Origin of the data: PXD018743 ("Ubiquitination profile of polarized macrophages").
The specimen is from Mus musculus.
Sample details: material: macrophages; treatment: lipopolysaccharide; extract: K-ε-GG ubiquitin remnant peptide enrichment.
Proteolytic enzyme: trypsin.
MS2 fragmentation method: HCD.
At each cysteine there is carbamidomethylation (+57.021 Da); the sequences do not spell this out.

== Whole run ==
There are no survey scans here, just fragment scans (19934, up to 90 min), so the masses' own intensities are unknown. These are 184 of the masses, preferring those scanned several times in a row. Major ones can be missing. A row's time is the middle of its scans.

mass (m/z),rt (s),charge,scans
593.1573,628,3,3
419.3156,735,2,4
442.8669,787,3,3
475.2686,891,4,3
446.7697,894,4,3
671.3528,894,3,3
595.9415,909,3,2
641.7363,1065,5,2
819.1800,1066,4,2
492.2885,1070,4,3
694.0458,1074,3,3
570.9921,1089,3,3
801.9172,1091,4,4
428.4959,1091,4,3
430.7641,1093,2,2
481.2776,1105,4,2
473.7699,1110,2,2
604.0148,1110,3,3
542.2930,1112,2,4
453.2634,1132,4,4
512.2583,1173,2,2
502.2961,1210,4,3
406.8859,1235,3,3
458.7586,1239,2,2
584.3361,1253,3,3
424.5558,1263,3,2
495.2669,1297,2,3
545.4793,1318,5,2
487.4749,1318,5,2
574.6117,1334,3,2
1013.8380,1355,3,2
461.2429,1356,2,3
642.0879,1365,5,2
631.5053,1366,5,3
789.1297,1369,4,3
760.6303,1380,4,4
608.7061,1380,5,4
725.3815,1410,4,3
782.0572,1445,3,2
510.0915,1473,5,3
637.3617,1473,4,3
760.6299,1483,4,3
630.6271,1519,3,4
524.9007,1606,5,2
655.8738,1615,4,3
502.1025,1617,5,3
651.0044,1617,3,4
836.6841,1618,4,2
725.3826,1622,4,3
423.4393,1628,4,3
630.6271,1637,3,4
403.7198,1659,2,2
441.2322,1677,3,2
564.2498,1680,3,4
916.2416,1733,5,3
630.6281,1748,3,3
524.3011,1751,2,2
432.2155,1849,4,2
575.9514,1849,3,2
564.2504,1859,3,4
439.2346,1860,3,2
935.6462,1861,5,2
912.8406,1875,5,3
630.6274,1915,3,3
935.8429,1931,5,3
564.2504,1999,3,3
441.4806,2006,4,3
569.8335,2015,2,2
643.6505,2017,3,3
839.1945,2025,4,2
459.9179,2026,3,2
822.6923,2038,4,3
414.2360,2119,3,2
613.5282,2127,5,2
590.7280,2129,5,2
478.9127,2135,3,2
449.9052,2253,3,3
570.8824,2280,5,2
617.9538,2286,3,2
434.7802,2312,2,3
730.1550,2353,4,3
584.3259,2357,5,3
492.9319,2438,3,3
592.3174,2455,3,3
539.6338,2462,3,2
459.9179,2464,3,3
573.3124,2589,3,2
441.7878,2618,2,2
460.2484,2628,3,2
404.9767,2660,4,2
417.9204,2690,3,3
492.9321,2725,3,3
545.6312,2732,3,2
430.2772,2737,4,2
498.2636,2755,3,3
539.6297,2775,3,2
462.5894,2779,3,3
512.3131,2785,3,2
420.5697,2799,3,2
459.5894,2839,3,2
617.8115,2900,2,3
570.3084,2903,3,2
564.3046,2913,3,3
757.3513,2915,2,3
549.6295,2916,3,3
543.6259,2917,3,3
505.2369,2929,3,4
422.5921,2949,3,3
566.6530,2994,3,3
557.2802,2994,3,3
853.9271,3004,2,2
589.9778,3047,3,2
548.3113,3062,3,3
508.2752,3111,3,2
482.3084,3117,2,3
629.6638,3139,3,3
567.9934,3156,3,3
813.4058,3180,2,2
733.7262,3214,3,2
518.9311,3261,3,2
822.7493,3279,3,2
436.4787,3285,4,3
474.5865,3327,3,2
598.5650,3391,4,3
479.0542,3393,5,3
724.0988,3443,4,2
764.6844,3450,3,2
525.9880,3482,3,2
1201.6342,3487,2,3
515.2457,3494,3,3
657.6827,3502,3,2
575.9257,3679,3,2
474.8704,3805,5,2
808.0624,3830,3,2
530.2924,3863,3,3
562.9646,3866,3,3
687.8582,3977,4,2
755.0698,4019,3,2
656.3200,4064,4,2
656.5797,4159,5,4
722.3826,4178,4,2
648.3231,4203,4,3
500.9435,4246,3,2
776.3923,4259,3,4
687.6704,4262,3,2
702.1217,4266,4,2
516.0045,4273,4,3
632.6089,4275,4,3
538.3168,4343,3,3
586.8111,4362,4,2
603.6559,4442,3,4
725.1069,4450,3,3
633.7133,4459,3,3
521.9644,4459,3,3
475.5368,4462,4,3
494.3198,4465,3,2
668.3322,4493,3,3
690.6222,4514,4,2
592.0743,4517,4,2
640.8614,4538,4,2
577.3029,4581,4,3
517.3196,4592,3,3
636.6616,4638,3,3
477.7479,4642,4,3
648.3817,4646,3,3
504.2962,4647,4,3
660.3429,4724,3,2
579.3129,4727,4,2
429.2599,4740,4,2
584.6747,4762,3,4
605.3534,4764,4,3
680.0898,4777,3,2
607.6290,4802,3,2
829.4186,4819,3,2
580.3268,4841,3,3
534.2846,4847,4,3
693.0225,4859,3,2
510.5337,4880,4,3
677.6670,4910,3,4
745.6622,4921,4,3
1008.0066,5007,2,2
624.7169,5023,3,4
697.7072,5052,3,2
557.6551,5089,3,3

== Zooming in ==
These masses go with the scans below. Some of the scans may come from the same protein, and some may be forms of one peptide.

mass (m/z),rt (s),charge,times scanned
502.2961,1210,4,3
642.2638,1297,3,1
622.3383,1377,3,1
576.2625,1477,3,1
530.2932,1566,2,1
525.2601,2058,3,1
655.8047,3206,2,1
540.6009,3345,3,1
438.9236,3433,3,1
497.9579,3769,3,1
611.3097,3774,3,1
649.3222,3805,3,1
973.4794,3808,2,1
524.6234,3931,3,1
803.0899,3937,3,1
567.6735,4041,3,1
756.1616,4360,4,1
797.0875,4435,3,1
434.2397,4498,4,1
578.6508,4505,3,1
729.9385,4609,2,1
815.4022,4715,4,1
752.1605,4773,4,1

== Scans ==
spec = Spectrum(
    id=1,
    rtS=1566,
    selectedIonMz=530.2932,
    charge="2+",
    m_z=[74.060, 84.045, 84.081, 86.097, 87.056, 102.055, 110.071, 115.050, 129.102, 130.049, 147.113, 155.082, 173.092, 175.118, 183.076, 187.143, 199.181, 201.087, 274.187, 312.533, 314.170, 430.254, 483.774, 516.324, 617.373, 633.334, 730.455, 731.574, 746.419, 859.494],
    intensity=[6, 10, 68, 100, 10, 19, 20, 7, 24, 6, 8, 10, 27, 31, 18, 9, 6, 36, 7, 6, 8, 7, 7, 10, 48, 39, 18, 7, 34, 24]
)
Potential peptides:
1) EAELTK[GG]VR 98%
From: Myosin-9 (Myh9, Q8VDD5)
Peak annotations:
- Imm-T, 74.060
- Imm-E-H2O, 84.045
- Imm-L/I, 86.097
- a1, 102.055
- a2, 173.092
- y1, 175.118
- b2-H2O, 183.076
- b2, 201.087
- y2, 274.187
- int(AEL), 314.170
- y6²⁺, 430.254
- y3, 516.324
- y4, 617.373
- y5, 730.455
- y6, 859.494

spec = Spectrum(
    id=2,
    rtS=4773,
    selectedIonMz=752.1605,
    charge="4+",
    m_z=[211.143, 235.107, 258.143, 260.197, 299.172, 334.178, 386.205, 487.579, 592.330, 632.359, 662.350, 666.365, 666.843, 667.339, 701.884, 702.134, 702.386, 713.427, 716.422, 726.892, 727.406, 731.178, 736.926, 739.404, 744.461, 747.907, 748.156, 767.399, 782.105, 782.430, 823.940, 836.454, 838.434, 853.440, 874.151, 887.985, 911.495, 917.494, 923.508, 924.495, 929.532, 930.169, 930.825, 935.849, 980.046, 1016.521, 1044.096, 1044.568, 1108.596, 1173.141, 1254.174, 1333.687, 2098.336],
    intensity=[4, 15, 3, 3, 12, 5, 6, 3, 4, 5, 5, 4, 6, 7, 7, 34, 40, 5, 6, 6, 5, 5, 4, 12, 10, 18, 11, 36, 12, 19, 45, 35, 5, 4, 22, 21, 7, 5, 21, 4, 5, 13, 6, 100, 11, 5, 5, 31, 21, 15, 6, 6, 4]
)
Potential peptides:
1) TVGQLYKEQLAKLMATLRNTNPNFVR 99%
From: Myosin-9 (Myh9, Q8VDD5)
Peak annotations:
- b3, 258.143
- int(GQL), 299.172
- b4, 386.205
- y15³⁺, 592.330
- y5, 632.359
- b6, 662.350
- y11²⁺, 666.365
- y12²⁺, 701.884
- y24⁴⁺, 702.134
- y24⁴⁺+i, 702.386
- b13²⁺, 736.926
- y19³⁺, 739.404
- p-NH3⁴⁺, 747.907
- p-NH3⁴⁺+i, 748.156
- y13²⁺, 767.399
- y20³⁺, 782.105
- y14²⁺, 823.940
- y21³⁺, 836.454
- y22³⁺, 874.151
- y15²⁺, 887.985
- b24³⁺, 911.495
- y16²⁺, 923.508
- y24³⁺, 935.849
- y17²⁺, 980.046
- y18²⁺, 1044.096
- y19²⁺, 1108.596
- y21²⁺, 1254.174

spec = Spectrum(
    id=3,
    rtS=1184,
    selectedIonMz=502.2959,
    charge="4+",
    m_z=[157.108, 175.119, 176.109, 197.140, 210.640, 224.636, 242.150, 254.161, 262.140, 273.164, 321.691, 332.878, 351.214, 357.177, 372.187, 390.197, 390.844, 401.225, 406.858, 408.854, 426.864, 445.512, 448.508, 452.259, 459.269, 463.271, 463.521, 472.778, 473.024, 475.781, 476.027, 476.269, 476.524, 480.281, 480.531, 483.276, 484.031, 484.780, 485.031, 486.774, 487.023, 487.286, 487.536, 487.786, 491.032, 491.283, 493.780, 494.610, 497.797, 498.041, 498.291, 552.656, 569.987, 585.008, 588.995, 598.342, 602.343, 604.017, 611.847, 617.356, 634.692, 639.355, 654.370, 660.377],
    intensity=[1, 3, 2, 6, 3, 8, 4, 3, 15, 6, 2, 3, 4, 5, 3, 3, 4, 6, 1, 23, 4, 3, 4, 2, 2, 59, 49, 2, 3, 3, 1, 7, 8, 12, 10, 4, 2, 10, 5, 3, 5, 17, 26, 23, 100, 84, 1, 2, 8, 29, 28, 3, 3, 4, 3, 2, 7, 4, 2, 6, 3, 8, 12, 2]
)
Potential peptides: unidentified

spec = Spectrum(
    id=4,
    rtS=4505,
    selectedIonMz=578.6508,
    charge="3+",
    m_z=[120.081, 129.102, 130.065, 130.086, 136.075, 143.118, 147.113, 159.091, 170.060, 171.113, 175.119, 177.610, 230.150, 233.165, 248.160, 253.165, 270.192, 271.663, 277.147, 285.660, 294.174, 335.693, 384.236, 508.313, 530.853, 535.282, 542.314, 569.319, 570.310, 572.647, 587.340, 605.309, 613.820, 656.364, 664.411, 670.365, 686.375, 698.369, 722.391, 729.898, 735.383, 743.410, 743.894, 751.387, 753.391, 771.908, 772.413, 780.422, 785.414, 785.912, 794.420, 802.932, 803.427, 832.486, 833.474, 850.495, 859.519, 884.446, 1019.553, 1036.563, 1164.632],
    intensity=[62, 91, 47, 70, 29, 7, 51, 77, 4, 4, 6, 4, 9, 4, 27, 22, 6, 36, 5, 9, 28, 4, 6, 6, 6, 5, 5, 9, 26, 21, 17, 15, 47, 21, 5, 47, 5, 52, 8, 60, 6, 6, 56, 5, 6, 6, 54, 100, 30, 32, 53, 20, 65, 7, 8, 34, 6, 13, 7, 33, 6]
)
Potential peptides:
1) LRNWQWWRLFTK 99%
From: Myosin-9 (Myh9, Q8VDD5) (or a close relative)
Peak annotations:
- Imm-F, 120.081
- y1-H2O, 129.102
- y1-NH3, 130.086
- y1, 147.113
- Imm-W, 159.091
- y2-H2O, 230.150
- y2, 248.160
- b2-NH3, 253.165
- b2, 270.192
- b4-NH3²⁺, 277.147
- b4²⁺, 285.660
- b3, 384.236
- y4, 508.313
- a4, 542.314
- b4, 570.310
- p-H2O³⁺, 572.647
- b8-NH3²⁺, 605.309
- b8²⁺, 613.820
- y5, 664.411
- b9²⁺, 670.365
- b5, 698.369
- b10-NH3²⁺, 735.383
- b10²⁺, 743.894
- b11-H2O²⁺, 785.414
- b11-NH3²⁺, 785.912
- b11²⁺, 794.420
- y6-H2O, 832.486
- y6-NH3, 833.474
- y6, 850.495
- b6, 884.446
- y7-NH3, 1019.553
- y7, 1036.563
- y8, 1164.632

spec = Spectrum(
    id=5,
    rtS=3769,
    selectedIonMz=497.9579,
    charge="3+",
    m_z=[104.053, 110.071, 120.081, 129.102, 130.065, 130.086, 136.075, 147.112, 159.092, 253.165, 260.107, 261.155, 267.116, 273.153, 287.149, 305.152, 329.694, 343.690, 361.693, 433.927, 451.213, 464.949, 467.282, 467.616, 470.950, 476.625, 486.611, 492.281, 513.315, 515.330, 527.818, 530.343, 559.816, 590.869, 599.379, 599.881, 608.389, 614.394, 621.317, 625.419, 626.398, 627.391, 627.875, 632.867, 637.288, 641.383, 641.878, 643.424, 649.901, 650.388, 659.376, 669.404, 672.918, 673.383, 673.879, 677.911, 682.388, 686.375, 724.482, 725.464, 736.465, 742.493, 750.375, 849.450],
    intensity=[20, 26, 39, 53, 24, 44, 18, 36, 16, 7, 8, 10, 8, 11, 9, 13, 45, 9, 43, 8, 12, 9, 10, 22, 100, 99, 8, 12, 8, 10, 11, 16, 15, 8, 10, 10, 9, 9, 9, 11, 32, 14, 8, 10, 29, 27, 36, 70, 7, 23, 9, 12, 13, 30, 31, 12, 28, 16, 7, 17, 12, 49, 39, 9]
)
Potential peptides:
1) M[Oxidation]FRWLVLRINK 99%
From: Myosin-9 (Myh9, Q8VDD5)
Peak annotations:
- Imm-M, 104.053
- Imm-F, 120.081
- y1-H2O, 129.102
- y1-NH3, 130.086
- y1, 147.112
- Imm-W, 159.092
- y2, 261.155
- a2, 267.116
- b3, 451.213
- p-CH4SO³⁺, 476.625
- p-NH3³⁺, 492.281
- y4-NH3, 513.315
- y4, 530.343
- b8²⁺, 559.816
- y9-NH3²⁺, 590.869
- y9²⁺, 599.379
- y9²⁺+i, 599.881
- y5-NH3, 626.398
- b4, 637.288
- y5, 643.424
- y10²⁺, 672.918
- b10²⁺, 673.383
- b10²⁺+i, 673.879
- b5-CH4SO, 686.375
- y6-NH3, 725.464
- y6, 742.493
- b5, 750.375
- b6, 849.450

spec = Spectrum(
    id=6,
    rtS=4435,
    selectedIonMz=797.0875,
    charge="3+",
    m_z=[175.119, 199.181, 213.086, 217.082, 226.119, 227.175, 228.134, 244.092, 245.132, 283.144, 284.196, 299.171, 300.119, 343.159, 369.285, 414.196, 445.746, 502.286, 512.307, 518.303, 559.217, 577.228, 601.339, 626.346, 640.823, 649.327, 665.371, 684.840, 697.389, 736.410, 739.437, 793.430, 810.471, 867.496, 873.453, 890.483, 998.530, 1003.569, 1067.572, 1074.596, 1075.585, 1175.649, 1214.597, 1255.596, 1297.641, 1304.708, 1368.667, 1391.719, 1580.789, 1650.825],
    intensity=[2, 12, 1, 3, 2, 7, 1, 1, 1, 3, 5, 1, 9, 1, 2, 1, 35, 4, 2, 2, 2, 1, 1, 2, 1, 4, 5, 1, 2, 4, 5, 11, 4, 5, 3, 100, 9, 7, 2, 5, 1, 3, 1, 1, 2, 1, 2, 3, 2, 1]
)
Potential peptides:
1) IIGLDQVAGMSETALPGAFK[GG]TR 99%
From: Myosin-9 (Myh9, Q8VDD5)
Peak annotations:
- y1, 175.119
- a2, 199.181
- int(SE), 217.082
- int(PGA), 226.119
- b2, 227.175
- int(QV), 228.134
- int(DQ), 244.092
- b3, 284.196
- int(QVA), 299.171
- int(DQV), 343.159
- int(GLDQ), 414.196
- y7²⁺, 445.746
- y8²⁺, 502.286
- b5, 512.307
- y3, 518.303
- y4, 665.371
- y5, 736.410
- b7, 739.437
- y6, 793.430
- b8, 810.471
- b9, 867.496
- y7-NH3, 873.453
- y7, 890.483
- b10, 998.530
- y8, 1003.569
- y9, 1074.596
- y10, 1175.649
- b12, 1214.597
- b13-H2O, 1297.641
- b14-H2O, 1368.667
- y12, 1391.719
- y15, 1650.825

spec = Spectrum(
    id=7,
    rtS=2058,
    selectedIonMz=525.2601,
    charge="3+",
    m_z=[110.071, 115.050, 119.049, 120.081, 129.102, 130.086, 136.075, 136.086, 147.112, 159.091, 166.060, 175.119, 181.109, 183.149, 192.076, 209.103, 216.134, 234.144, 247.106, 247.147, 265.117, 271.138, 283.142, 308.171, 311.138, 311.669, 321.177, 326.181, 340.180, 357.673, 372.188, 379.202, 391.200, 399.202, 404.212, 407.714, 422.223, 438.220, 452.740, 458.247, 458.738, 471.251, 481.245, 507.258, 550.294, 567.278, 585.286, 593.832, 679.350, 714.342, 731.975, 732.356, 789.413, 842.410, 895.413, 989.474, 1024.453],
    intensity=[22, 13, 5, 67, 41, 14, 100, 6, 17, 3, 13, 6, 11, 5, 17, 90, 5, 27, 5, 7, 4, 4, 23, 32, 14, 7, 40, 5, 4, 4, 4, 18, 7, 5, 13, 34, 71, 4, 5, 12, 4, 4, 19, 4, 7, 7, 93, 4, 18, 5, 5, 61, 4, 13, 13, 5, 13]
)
Potential peptides:
1) AHVK[GG]EYFYTSSK 99%
From: C-C motif chemokine 5 (Ccl5, P30882)
Peak annotations:
- Imm-H, 110.071
- Imm-F, 120.081
- y1-H2O, 129.102
- y1-NH3, 130.086
- Imm-Y, 136.075
- y1, 147.112
- a2, 181.109
- b2, 209.103
- y2-H2O, 216.134
- y2, 234.144
- int(YT-H2O), 247.106
- int(YT), 265.117
- int(YF-CO), 283.142
- b3, 308.171
- int(YF), 311.138
- y3, 321.177
- b5²⁺, 340.180
- y6-H2O²⁺, 357.673
- int(K[GG]E), 372.188
- y4-H2O, 404.212
- y4, 422.223
- int(VK[GG]E), 471.251
- y5-H2O, 567.278
- y5, 585.286
- b5, 679.350
- b11²⁺, 714.342
- y6, 732.356
- b6, 842.410
- y7, 895.413
- b7, 989.474
- y8, 1024.453

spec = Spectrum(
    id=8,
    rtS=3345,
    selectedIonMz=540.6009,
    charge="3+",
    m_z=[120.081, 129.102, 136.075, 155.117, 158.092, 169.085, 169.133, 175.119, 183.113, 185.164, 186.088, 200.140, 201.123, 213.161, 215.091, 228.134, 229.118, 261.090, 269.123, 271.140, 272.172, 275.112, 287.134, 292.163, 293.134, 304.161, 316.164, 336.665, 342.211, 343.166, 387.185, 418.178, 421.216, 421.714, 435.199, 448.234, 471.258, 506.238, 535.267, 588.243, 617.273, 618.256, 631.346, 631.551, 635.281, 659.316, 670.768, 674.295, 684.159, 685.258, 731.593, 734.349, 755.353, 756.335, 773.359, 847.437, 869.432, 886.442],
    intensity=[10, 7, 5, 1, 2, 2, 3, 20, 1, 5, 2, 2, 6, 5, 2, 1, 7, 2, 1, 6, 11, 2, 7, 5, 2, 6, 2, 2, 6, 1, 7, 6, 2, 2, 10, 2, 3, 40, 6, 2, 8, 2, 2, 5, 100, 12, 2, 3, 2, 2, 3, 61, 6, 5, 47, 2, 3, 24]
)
Potential peptides:
1) VK[GG]EGMNIVEAMER 99%
From: Peptidyl-prolyl cis-trans isomerase A (Ppia, P17742)
Peak annotations:
- y1-NH3, 158.092
- y1, 175.119
- int(IV-CO), 185.164
- int(NI-CO), 200.140
- int(VE-CO), 201.123
- int(IV), 213.161
- int(NI), 228.134
- int(VE), 229.118
- int(ME), 261.090
- y2-NH3, 287.134
- y2, 304.161
- b2, 342.211
- b6²⁺, 387.185
- y3-NH3, 418.178
- y3, 435.199
- b3, 471.258
- y4, 506.238
- y5-H2O, 617.273
- y5-NH3, 618.256
- y5, 635.281
- b5, 659.316
- y6, 734.349
- b6-H2O, 755.353
- b6-NH3, 756.335
- b6, 773.359
- y7, 847.437
- b7, 886.442

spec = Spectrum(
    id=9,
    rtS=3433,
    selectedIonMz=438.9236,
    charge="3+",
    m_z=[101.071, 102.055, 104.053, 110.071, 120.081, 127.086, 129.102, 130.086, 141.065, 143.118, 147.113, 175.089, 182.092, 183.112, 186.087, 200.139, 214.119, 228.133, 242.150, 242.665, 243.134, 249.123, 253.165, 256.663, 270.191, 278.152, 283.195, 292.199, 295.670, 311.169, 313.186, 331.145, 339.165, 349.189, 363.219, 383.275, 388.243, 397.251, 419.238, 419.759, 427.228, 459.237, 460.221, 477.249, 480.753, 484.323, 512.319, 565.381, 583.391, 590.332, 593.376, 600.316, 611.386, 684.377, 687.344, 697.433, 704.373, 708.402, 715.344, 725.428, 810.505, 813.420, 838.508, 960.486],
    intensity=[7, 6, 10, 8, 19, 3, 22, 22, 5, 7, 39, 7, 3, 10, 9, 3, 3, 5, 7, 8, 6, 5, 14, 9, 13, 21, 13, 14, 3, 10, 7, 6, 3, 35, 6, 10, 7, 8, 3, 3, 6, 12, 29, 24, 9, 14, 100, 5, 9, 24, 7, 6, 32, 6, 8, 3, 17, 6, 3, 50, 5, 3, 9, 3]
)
Potential peptides:
1) LRLEVNLQAMK 99%
From: Myosin-9 (Myh9, Q8VDD5)
Peak annotations:
- Imm-Q, 101.071
- Imm-E, 102.055
- Imm-M, 104.053
- b2-NH3²⁺, 127.086
- y1-H2O, 129.102
- y1-NH3, 130.086
- y1, 147.113
- int(NL-CO), 200.139
- int(VN), 214.119
- int(NL), 228.133
- int(LQ), 242.150
- int(LE), 243.134
- b2-NH3, 253.165
- b4²⁺, 256.663
- b2, 270.191
- y2, 278.152
- y5²⁺, 295.670
- int(LQA), 313.186
- int(QAM), 331.145
- y3, 349.189
- b6²⁺, 363.219
- b3, 383.275
- b7²⁺, 419.759
- int(NLQA), 427.228
- y4-H2O, 459.237
- y4-NH3, 460.221
- y4, 477.249
- a4, 484.323
- b4, 512.319
- a5, 583.391
- y5, 590.332
- b5-H2O, 593.376
- b5, 611.386
- y6-NH3, 687.344
- a6, 697.433
- y6, 704.373
- b6-NH3, 708.402
- b6, 725.428
- b7, 838.508

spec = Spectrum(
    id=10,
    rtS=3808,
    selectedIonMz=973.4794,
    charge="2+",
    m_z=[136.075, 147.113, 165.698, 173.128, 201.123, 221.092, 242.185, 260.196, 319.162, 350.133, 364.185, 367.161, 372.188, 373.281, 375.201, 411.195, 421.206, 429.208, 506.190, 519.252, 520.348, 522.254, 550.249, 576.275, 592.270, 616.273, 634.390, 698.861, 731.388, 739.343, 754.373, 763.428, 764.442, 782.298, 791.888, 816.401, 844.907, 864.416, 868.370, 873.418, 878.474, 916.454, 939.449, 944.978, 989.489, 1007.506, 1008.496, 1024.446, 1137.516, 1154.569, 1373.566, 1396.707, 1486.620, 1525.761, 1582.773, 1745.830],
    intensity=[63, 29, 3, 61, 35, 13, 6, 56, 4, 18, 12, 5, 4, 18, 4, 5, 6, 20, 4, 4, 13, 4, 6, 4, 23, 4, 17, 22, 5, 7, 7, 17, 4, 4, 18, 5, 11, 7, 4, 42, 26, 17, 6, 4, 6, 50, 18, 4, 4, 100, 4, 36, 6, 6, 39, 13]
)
Potential peptides:
1) SIYGEK[GG]FEDENFILK 99%
From: Peptidyl-prolyl cis-trans isomerase A (Ppia, P17742)
Peak annotations:
- Imm-Y, 136.075
- y1, 147.113
- a2, 173.128
- b2, 201.123
- int(YG), 221.092
- y2-H2O, 242.185
- y2, 260.196
- int(YGE), 350.133
- b3, 364.185
- int(EK[GG]), 372.188
- y3, 373.281
- int(NFI), 375.201
- int(GEK[GG]-H2O), 411.195
- b4, 421.206
- int(GEK[GG]), 429.208
- int(DENF), 506.190
- int(EK[GG]F), 519.252
- y4, 520.348
- a5, 522.254
- b5, 550.249
- int(GEK[GG]F), 576.275
- b9²⁺, 592.270
- y5, 634.390
- y10²⁺, 698.861
- y11-H2O²⁺, 754.373
- y6, 763.428
- y12²⁺, 791.888
- y13-H2O²⁺, 864.416
- y13²⁺, 873.418
- b7, 939.449
- y8-H2O, 989.489
- y8, 1007.506
- y9, 1154.569
- y10, 1396.707
- y11, 1525.761
- y12, 1582.773
- y13, 1745.830

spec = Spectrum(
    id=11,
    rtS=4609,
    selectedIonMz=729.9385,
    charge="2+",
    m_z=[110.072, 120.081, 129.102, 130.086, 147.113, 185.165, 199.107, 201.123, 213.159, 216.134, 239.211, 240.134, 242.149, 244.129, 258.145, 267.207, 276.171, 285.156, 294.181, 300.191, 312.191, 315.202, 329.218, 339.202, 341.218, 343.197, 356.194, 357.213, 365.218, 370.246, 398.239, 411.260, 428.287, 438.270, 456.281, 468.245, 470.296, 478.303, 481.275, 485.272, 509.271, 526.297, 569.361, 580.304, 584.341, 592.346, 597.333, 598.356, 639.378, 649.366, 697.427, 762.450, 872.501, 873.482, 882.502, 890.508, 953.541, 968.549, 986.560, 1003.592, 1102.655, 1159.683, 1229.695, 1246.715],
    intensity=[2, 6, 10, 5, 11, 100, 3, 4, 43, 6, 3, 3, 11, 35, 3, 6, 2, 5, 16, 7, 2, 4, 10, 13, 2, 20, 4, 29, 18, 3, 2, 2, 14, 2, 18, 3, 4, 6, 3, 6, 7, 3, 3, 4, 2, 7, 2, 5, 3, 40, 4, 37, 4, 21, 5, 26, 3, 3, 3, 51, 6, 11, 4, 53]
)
Potential peptides:
1) VISGVLQLGNIAFK 99%
From: Myosin-9 (Myh9, Q8VDD5)
Peak annotations:
- Imm-F, 120.081
- y1-H2O, 129.102
- y1-NH3, 130.086
- y1, 147.113
- a2, 185.165
- int(IS), 201.123
- b2, 213.159
- int(ISG-H2O), 240.134
- int(LQ), 242.149
- int(SGV), 244.129
- int(ISG), 258.145
- y2-H2O, 276.171
- int(LGN), 285.156
- y2, 294.181
- b3, 300.191
- a4, 329.218
- b4-H2O, 339.202
- int(VLQ), 341.218
- int(GNIA), 356.194
- b4, 357.213
- y3, 365.218
- int(GVLQ), 398.239
- a5, 428.287
- b5-H2O, 438.270
- b5, 456.281
- y4, 478.303
- b6, 569.361
- y5, 592.346
- y6, 649.366
- b7, 697.427
- y7, 762.450
- y8-NH3, 873.482
- y8, 890.508
- y9-NH3, 986.560
- y9, 1003.592
- y10, 1102.655
- y11, 1159.683
- y12-NH3, 1229.695
- y12, 1246.715

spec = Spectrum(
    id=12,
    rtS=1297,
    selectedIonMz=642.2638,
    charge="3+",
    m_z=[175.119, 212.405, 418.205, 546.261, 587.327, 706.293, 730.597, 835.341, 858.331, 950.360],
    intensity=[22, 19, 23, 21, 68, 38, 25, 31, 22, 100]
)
Potential peptides:
1) EK[GG]TCQDVDECQQDR 90%
From: Growth arrest-specific protein 6 (Gas6, Q61592)
Peak annotations:
- y1, 175.119
- y3, 418.205
- y4, 546.261
- y5, 706.293
- y6, 835.341
- b6-H2O, 858.331
- y7, 950.360

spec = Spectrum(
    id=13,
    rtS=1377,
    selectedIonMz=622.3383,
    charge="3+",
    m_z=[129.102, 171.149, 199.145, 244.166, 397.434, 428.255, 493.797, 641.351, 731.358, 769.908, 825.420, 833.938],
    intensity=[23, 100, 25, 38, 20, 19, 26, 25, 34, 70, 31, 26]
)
Potential peptides:
1) VVQEQGTHPK[GG]FQKPK 60%
2) VVQEQGTHPKFQK[GG]PK 30%
From: Myosin-9 (Myh9, Q8VDD5)
Peak annotations, assuming the first:
- y1-H2O, 129.102
- a2, 171.149
- b2, 199.145
- y2, 244.166
- y7²⁺, 493.797
- y10²⁺, 641.351
- y12²⁺, 769.908
- y13-NH3²⁺, 825.420
- y13²⁺, 833.938

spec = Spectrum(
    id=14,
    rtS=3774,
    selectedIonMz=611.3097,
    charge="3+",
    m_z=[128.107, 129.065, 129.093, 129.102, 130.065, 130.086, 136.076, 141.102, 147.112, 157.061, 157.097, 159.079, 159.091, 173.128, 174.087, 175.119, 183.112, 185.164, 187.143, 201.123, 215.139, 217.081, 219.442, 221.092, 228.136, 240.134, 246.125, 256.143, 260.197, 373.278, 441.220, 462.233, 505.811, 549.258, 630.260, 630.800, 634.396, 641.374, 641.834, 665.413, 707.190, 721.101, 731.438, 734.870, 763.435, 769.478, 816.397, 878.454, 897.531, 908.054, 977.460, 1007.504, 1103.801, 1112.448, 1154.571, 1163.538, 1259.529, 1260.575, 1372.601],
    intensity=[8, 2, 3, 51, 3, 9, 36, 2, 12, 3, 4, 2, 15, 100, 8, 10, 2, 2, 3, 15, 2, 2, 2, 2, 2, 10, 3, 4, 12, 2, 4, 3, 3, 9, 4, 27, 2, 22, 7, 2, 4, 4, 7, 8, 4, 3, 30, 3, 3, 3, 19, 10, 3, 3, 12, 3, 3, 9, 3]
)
Compared with scan 10, the neutral mass is about 114.04 Da lighter. The peaks in common include that scan's b2, y1, y2, y3, y5, y6, y8 and y9. Moved by the same mass, divided by the ion's charge: that scan's y10²⁺ to 641.834, y12²⁺ to 734.870, y13²⁺ to 816.397.
Potential peptides:
1) SIYGEKFEDENFILK 99%
From: Peptidyl-prolyl cis-trans isomerase A (Ppia, P17742)
Peak annotations:
- y1-H2O, 129.102
- y1-NH3, 130.086
- Imm-Y, 136.076
- y1, 147.112
- a2, 173.128
- b2-H2O, 183.112
- y3²⁺, 187.143
- b2, 201.123
- int(YG), 221.092
- y2, 260.197
- y3, 373.278
- int(GEKF), 462.233
- y5, 634.396
- y10²⁺, 641.834
- y12²⁺, 734.870
- y6, 763.435
- y13²⁺, 816.397
- y7, 878.454
- y8, 1007.504
- y9, 1154.571

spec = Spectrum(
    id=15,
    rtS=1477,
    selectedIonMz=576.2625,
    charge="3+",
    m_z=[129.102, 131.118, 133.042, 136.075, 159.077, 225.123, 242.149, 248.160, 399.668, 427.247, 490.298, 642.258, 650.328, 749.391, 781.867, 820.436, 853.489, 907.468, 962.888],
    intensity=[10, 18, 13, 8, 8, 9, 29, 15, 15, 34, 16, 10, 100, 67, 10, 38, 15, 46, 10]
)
Potential peptides:
1) LQDDTSCSAVCK[GG]TK 99%
From: Tetraspanin-31 (Tspan31, Q9CQ88)
Peak annotations:
- y1-H2O, 129.102
- Imm-C(cam), 133.042
- int(SA), 159.077
- b2-NH3, 225.123
- b2, 242.149
- y2, 248.160
- y3, 490.298
- y4, 650.328
- y5, 749.391
- y6, 820.436
- y7, 907.468

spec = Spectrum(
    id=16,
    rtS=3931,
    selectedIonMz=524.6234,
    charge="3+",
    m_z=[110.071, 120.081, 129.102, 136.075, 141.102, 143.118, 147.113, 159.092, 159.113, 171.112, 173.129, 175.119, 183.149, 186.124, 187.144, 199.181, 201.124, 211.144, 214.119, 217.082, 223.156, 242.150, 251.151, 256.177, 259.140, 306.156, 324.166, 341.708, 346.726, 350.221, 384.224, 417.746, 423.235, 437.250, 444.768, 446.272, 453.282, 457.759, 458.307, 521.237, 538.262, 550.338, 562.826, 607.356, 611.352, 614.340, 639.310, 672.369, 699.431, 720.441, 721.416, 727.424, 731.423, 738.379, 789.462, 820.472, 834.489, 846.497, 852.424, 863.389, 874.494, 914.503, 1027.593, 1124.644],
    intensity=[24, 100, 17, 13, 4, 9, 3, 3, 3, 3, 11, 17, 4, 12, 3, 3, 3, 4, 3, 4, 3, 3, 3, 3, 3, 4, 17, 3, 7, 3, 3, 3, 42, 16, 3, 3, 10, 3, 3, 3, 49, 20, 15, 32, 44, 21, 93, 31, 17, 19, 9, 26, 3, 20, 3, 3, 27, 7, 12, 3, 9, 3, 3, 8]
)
Potential peptides:
1) VSHLLGINVTDFTR 99%
From: Myosin-9 (Myh9, Q8VDD5)
Peak annotations:
- Imm-H, 110.071
- Imm-F, 120.081
- int(LG-CO), 143.118
- a2, 159.113
- int(LG), 171.112
- int(VT-CO), 173.129
- y1, 175.119
- int(NV-CO), 186.124
- int(VT), 201.124
- int(NV), 214.119
- int(TD), 217.082
- int(HL-CO), 223.156
- int(HL), 251.151
- y2-NH3, 259.140
- b3-H2O, 306.156
- b3, 324.166
- int(GINV), 384.224
- b8²⁺, 417.746
- y3, 423.235
- b4, 437.250
- y4-NH3, 521.237
- y4, 538.262
- b5, 550.338
- b6, 607.356
- y5, 639.310
- b7, 720.441
- y6, 738.379
- b8, 834.489
- y7, 852.424

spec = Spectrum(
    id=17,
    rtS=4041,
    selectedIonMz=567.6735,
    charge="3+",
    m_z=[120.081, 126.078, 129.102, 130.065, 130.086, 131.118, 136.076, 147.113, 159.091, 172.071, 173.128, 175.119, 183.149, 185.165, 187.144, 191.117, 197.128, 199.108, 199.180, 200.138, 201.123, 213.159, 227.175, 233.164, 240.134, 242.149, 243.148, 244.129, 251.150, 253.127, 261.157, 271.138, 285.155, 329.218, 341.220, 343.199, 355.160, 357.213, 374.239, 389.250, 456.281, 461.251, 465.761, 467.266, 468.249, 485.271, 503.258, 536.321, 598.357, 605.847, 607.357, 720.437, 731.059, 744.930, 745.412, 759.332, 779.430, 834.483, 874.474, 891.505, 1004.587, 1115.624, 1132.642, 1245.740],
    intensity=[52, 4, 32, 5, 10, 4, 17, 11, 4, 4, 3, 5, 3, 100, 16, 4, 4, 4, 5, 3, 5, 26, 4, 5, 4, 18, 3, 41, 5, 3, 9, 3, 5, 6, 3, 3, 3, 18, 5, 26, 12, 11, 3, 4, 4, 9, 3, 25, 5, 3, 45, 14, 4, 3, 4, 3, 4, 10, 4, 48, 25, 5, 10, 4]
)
Against scan 11, this peptide measures about 242.14 Da heavier. The peaks in common include scan 11's b2, b4, b5 and y1. Shifted by that mass: that scan's y2 to 536.321 (y3 here), y3 to 607.357 (y4 here), y4 to 720.437 (y5 here), y5 to 834.483 (y6 here), y6 to 891.505 (y7 here).
Potential peptides:
1) VISGVLQLGNIAFK[GG]K 99%
From: Myosin-9 (Myh9, Q8VDD5)
Peak annotations:
- Imm-F, 120.081
- y1-H2O, 129.102
- y1-NH3, 130.086
- y1, 147.113
- int(GN), 172.071
- int(IS-CO), 173.128
- a2, 185.165
- int(IS), 201.123
- b2, 213.159
- int(LQ), 242.149
- int(SGV), 244.129
- int(LGN), 285.155
- a4, 329.218
- int(VLQ), 341.220
- b4, 357.213
- y2, 389.250
- b5, 456.281
- int(AFK[GG]), 461.251
- y3, 536.321
- y4, 607.357
- y5, 720.437
- y13²⁺, 744.930
- y6, 834.483
- y7-NH3, 874.474
- y7, 891.505
- y8, 1004.587
- y9-NH3, 1115.624
- y9, 1132.642
- y10, 1245.740

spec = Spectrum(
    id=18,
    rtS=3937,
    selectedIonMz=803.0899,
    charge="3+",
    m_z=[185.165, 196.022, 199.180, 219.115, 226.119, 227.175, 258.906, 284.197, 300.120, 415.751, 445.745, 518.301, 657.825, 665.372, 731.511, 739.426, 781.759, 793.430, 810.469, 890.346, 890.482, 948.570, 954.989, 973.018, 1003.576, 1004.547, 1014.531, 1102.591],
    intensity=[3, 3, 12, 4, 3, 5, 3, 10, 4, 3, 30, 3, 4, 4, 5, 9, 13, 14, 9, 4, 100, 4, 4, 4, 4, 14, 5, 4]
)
Potential peptides:
1) IIGLDQVAGM[Oxidation]SETALPGAFK[GG]TR picked at isotope +2 90%
From: Myosin-9 (Myh9, Q8VDD5)
Peak annotations:
- a2, 199.180
- int(PGA), 226.119
- b2, 227.175
- b3, 284.197
- y7²⁺, 445.745
- y3, 518.301
- y4, 665.372
- y6, 793.430
- b8, 810.469
- y7, 890.482
- b10, 1014.531

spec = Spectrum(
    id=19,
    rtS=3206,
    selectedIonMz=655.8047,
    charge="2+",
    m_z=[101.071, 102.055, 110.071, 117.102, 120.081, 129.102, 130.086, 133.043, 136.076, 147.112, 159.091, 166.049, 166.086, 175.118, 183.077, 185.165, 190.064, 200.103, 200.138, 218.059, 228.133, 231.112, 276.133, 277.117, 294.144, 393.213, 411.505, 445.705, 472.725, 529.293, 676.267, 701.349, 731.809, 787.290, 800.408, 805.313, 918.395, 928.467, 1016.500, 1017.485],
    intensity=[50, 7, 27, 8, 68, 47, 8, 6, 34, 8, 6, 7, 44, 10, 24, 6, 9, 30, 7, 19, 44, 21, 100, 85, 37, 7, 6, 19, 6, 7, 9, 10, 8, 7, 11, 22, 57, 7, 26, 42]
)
Potential peptides: no reliable match

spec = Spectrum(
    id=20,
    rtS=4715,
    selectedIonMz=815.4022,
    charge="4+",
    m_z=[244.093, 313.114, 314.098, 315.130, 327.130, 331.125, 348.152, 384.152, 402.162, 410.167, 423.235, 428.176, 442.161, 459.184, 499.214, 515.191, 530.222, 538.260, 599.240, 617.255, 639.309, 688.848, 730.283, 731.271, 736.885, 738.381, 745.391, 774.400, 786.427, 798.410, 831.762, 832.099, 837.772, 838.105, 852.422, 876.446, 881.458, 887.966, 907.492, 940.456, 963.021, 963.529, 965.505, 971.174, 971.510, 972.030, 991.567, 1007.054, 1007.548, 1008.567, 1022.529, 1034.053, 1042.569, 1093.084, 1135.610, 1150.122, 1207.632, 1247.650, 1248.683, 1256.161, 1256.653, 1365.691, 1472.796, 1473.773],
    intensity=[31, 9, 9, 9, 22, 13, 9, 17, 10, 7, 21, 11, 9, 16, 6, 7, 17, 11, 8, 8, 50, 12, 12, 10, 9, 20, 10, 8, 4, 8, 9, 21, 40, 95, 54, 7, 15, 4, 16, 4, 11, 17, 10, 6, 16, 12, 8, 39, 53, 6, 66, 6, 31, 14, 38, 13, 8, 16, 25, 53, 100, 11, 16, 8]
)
Against scan 16, the neutral mass is about 1686.73 Da heavier. Recurring here: that scan's y3, y4, y5, y6 and y7.
Potential peptides:
1) NTDQASMPDNTAAQK[GG]VSHLLGINVTDFTR 99%
From: Myosin-9 (Myh9, Q8VDD5)
Peak annotations:
- int(DQ), 244.093
- b3-H2O, 313.114
- b3-NH3, 314.098
- int(DQA), 315.130
- int(PDN), 327.130
- b3, 331.125
- int(DQAS), 402.162
- y3, 423.235
- int(PDNT), 428.176
- b4-NH3, 442.161
- b4, 459.184
- int(PDNTA), 499.214
- b5, 530.222
- y4, 538.260
- b6-H2O, 599.240
- b6, 617.255
- y5, 639.309
- b7-H2O, 730.283
- b7-NH3, 731.271
- y13²⁺, 736.885
- y6, 738.381
- y14²⁺, 786.427
- y22³⁺, 837.772
- y22³⁺+i, 838.105
- y7, 852.422
- y23³⁺, 881.458
- y15²⁺, 907.492
- y16-NH3²⁺, 963.021
- y16-NH3²⁺+i, 963.529
- y8, 965.505
- y16²⁺, 971.510
- y17²⁺, 1007.054
- y17²⁺+i, 1007.548
- y9, 1022.529
- y18-NH3²⁺, 1034.053
- y18²⁺, 1042.569
- y19²⁺, 1093.084
- y10, 1135.610
- y20²⁺, 1150.122
- y21²⁺, 1207.632
- y22-NH3²⁺, 1247.650
- y11, 1248.683
- y22²⁺, 1256.161
- y22²⁺+i, 1256.653
- y13, 1472.796

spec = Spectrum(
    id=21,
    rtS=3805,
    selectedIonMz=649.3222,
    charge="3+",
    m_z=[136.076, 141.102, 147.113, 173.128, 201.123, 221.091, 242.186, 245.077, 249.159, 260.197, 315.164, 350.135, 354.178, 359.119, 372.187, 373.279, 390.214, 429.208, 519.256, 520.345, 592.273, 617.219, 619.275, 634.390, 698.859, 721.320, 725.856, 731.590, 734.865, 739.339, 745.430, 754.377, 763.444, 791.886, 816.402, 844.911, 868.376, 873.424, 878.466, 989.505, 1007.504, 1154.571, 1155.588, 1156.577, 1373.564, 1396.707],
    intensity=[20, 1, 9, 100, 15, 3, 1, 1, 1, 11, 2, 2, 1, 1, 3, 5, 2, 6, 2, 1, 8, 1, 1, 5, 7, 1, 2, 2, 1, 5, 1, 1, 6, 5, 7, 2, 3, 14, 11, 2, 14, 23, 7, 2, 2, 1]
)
Same neutral mass as scan 10, at another charge and at about the same time. Recurring here: scan 10's y5, y6, y8, y9, y10, y10²⁺, y12²⁺ and y13²⁺.
Potential peptides:
1) SIYGEK[GG]FEDENFILK 99%
From: Peptidyl-prolyl cis-trans isomerase A (Ppia, P17742)
Peak annotations:
- Imm-Y, 136.076
- y1, 147.113
- a2, 173.128
- b2, 201.123
- int(YG), 221.091
- y2-H2O, 242.186
- int(ED), 245.077
- y2, 260.197
- int(YGE), 350.135
- int(EK[GG]-H2O), 354.178
- int(DEN), 359.119
- int(EK[GG]), 372.187
- y3, 373.279
- int(K[GG]F), 390.214
- int(GEK[GG]), 429.208
- int(EK[GG]F), 519.256
- y4, 520.345
- b9²⁺, 592.273
- y5, 634.390
- y10²⁺, 698.859
- y6-H2O, 745.430
- y11-H2O²⁺, 754.377
- y6, 763.444
- y12²⁺, 791.886
- y13²⁺, 873.424
- y7, 878.466
- y8-H2O, 989.505
- y8, 1007.504
- y9, 1154.571
- y10, 1396.707

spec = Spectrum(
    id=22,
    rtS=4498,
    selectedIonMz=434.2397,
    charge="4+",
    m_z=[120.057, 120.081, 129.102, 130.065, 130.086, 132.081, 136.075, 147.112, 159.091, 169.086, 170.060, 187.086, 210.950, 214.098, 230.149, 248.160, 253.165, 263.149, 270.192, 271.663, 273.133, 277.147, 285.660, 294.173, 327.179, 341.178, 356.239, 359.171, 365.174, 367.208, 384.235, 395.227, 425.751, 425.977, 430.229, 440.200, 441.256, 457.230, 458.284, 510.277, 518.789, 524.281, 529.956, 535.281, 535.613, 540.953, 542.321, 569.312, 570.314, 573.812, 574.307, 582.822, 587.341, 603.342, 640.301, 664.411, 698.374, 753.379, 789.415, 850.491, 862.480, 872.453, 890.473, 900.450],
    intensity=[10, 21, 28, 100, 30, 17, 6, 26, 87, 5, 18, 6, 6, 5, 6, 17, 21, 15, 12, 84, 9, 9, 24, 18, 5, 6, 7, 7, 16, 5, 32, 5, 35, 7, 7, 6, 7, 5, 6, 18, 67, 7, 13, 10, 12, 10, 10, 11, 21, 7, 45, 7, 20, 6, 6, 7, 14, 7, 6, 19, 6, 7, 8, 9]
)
Same neutral mass as scan 4, in a different charge state and at about the same time. Shared peaks include scan 4's b3, b4, b4²⁺, b5, y1, y2, y5 and y6.
Potential peptides:
1) LRNWQWWRLFTK 99%
From: Myosin-9 (Myh9, Q8VDD5) (or a close relative)
Peak annotations:
- Imm-F, 120.081
- y1-H2O, 129.102
- y1-NH3, 130.086
- y1, 147.112
- Imm-W, 159.091
- y2-H2O, 230.149
- y2, 248.160
- b2-NH3, 253.165
- b2, 270.192
- b4-NH3²⁺, 277.147
- b4²⁺, 285.660
- b5-NH3²⁺, 341.178
- a3, 356.239
- b3-NH3, 367.208
- b3, 384.235
- y3, 395.227
- y6²⁺, 425.751
- int(RNW), 457.230
- y7-NH3²⁺, 510.277
- y7²⁺, 518.789
- y11³⁺, 540.953
- a4, 542.321
- b4, 570.314
- y8-H2O²⁺, 573.812
- y8-NH3²⁺, 574.307
- y8²⁺, 582.822
- int(WRLF), 603.342
- y5, 664.411
- b5, 698.374
- y6, 850.491

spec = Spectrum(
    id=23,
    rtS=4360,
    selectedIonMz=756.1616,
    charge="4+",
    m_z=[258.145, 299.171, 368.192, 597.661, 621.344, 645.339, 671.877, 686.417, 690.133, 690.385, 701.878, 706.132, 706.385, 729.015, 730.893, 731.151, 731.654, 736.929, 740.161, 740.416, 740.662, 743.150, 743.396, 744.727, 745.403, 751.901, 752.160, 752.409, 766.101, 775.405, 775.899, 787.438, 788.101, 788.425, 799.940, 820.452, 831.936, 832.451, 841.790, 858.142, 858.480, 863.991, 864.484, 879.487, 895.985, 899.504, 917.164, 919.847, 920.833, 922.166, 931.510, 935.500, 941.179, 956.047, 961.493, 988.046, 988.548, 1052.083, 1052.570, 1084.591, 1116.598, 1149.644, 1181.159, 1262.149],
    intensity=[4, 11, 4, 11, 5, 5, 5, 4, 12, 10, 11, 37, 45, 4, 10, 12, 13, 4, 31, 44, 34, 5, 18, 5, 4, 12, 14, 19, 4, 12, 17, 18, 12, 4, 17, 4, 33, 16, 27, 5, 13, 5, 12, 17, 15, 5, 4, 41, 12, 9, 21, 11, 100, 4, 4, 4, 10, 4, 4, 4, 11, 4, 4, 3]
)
Relative to scan 2, this peptide measures about 16.00 Da heavier. The peaks in common include that scan's b3, b13²⁺ and y12²⁺. Shifted by that mass, divided by the ion's charge: that scan's y13²⁺ to 775.405, y14²⁺ to 831.936, y15²⁺ to 895.985, y15³⁺ to 597.661, y16²⁺ to 931.510.
Potential peptides:
1) TVGQLYKEQLAKLM[Oxidation]ATLRNTNPNFVR 99%
From: Myosin-9 (Myh9, Q8VDD5)
Peak annotations:
- b3, 258.145
- int(GQL), 299.171
- b4-H2O, 368.192
- y15³⁺, 597.661
- y16³⁺, 621.344
- b12-NH3²⁺, 671.877
- y12²⁺, 701.878
- y24⁴⁺, 706.132
- y24⁴⁺+i, 706.385
- b13²⁺, 736.929
- p-CH4SO⁴⁺, 740.161
- p-CH4SO⁴⁺+i, 740.416
- p-CH4SO⁴⁺+2i, 740.662
- y13-CH4SO²⁺, 743.396
- y19³⁺, 744.727
- p-NH3⁴⁺, 751.901
- y13²⁺, 775.405
- y20³⁺, 787.438
- y14-CH4SO²⁺, 799.940
- y14²⁺, 831.936
- y21³⁺, 841.790
- y15-CH4SO²⁺, 863.991
- y22³⁺, 879.487
- y15²⁺, 895.985
- y16-CH4SO²⁺, 899.504
- y23³⁺, 922.166
- y16²⁺, 931.510
- y24³⁺, 941.179
- y17-CH4SO²⁺, 956.047
- y8, 961.493
- y17²⁺, 988.046
- y17²⁺+i, 988.548
- y18²⁺, 1052.083
- y19²⁺, 1116.598

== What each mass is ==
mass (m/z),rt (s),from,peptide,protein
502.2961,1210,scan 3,not assigned,-
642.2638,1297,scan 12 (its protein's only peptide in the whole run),EK[GG]TCQDVDECQQDR,Gas6 (rests on one peptide)
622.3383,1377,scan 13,VVQEQGTHPK[GG]FQKPK (site uncertain),Myh9
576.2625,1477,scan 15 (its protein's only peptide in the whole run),LQDDTSCSAVCK[GG]TK,Tspan31 (rests on one peptide)
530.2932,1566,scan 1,EAELTK[GG]VR,Myh9
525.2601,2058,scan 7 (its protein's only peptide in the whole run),AHVK[GG]EYFYTSSK,Ccl5 (rests on one peptide)
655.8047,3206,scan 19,not assigned,-
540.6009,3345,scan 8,VK[GG]EGMNIVEAMER,Ppia
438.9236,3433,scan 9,LRLEVNLQAMK,Myh9
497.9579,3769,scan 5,M[Oxidation]FRWLVLRINK,Myh9
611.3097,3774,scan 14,SIYGEKFEDENFILK,Ppia
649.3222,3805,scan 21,SIYGEK[GG]FEDENFILK,Ppia
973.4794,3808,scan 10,SIYGEK[GG]FEDENFILK,Ppia
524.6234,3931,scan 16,VSHLLGINVTDFTR,Myh9
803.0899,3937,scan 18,IIGLDQVAGM[Oxidation]SETALPGAFK[GG]TR picked at isotope +2,Myh9
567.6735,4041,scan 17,VISGVLQLGNIAFK[GG]K,Myh9
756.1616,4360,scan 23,TVGQLYKEQLAKLM[Oxidation]ATLRNTNPNFVR,Myh9
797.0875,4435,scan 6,IIGLDQVAGMSETALPGAFK[GG]TR,Myh9
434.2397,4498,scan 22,LRNWQWWRLFTK,Myh9 (or a close relative)
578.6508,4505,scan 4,LRNWQWWRLFTK,Myh9 (or a close relative)
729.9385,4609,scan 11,VISGVLQLGNIAFK,Myh9
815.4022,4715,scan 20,NTDQASMPDNTAAQK[GG]VSHLLGINVTDFTR,Myh9
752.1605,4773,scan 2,TVGQLYKEQLAKLMATLRNTNPNFVR,Myh9

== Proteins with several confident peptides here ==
- Scans 1, 2, 4, 5, 6, 9, 11, 13, 16, 17, 18, 20, 22 and 23: 11 peptides of Myosin-9 (Myh9, Q8VDD5). These scans cover residues 342-356, 359-387, 425-435, 546-560, 618-639, 645-670, 822-833, 851-858 and 1556-1566 of its 1960 residues. 1 of the peptides could also come from a close relative.
- Scans 8, 10, 14 and 21: 2 peptides of Peptidyl-prolyl cis-trans isomerase A (Ppia, P17742). These scans cover residues 77-91 and 132-144 of its 164 residues.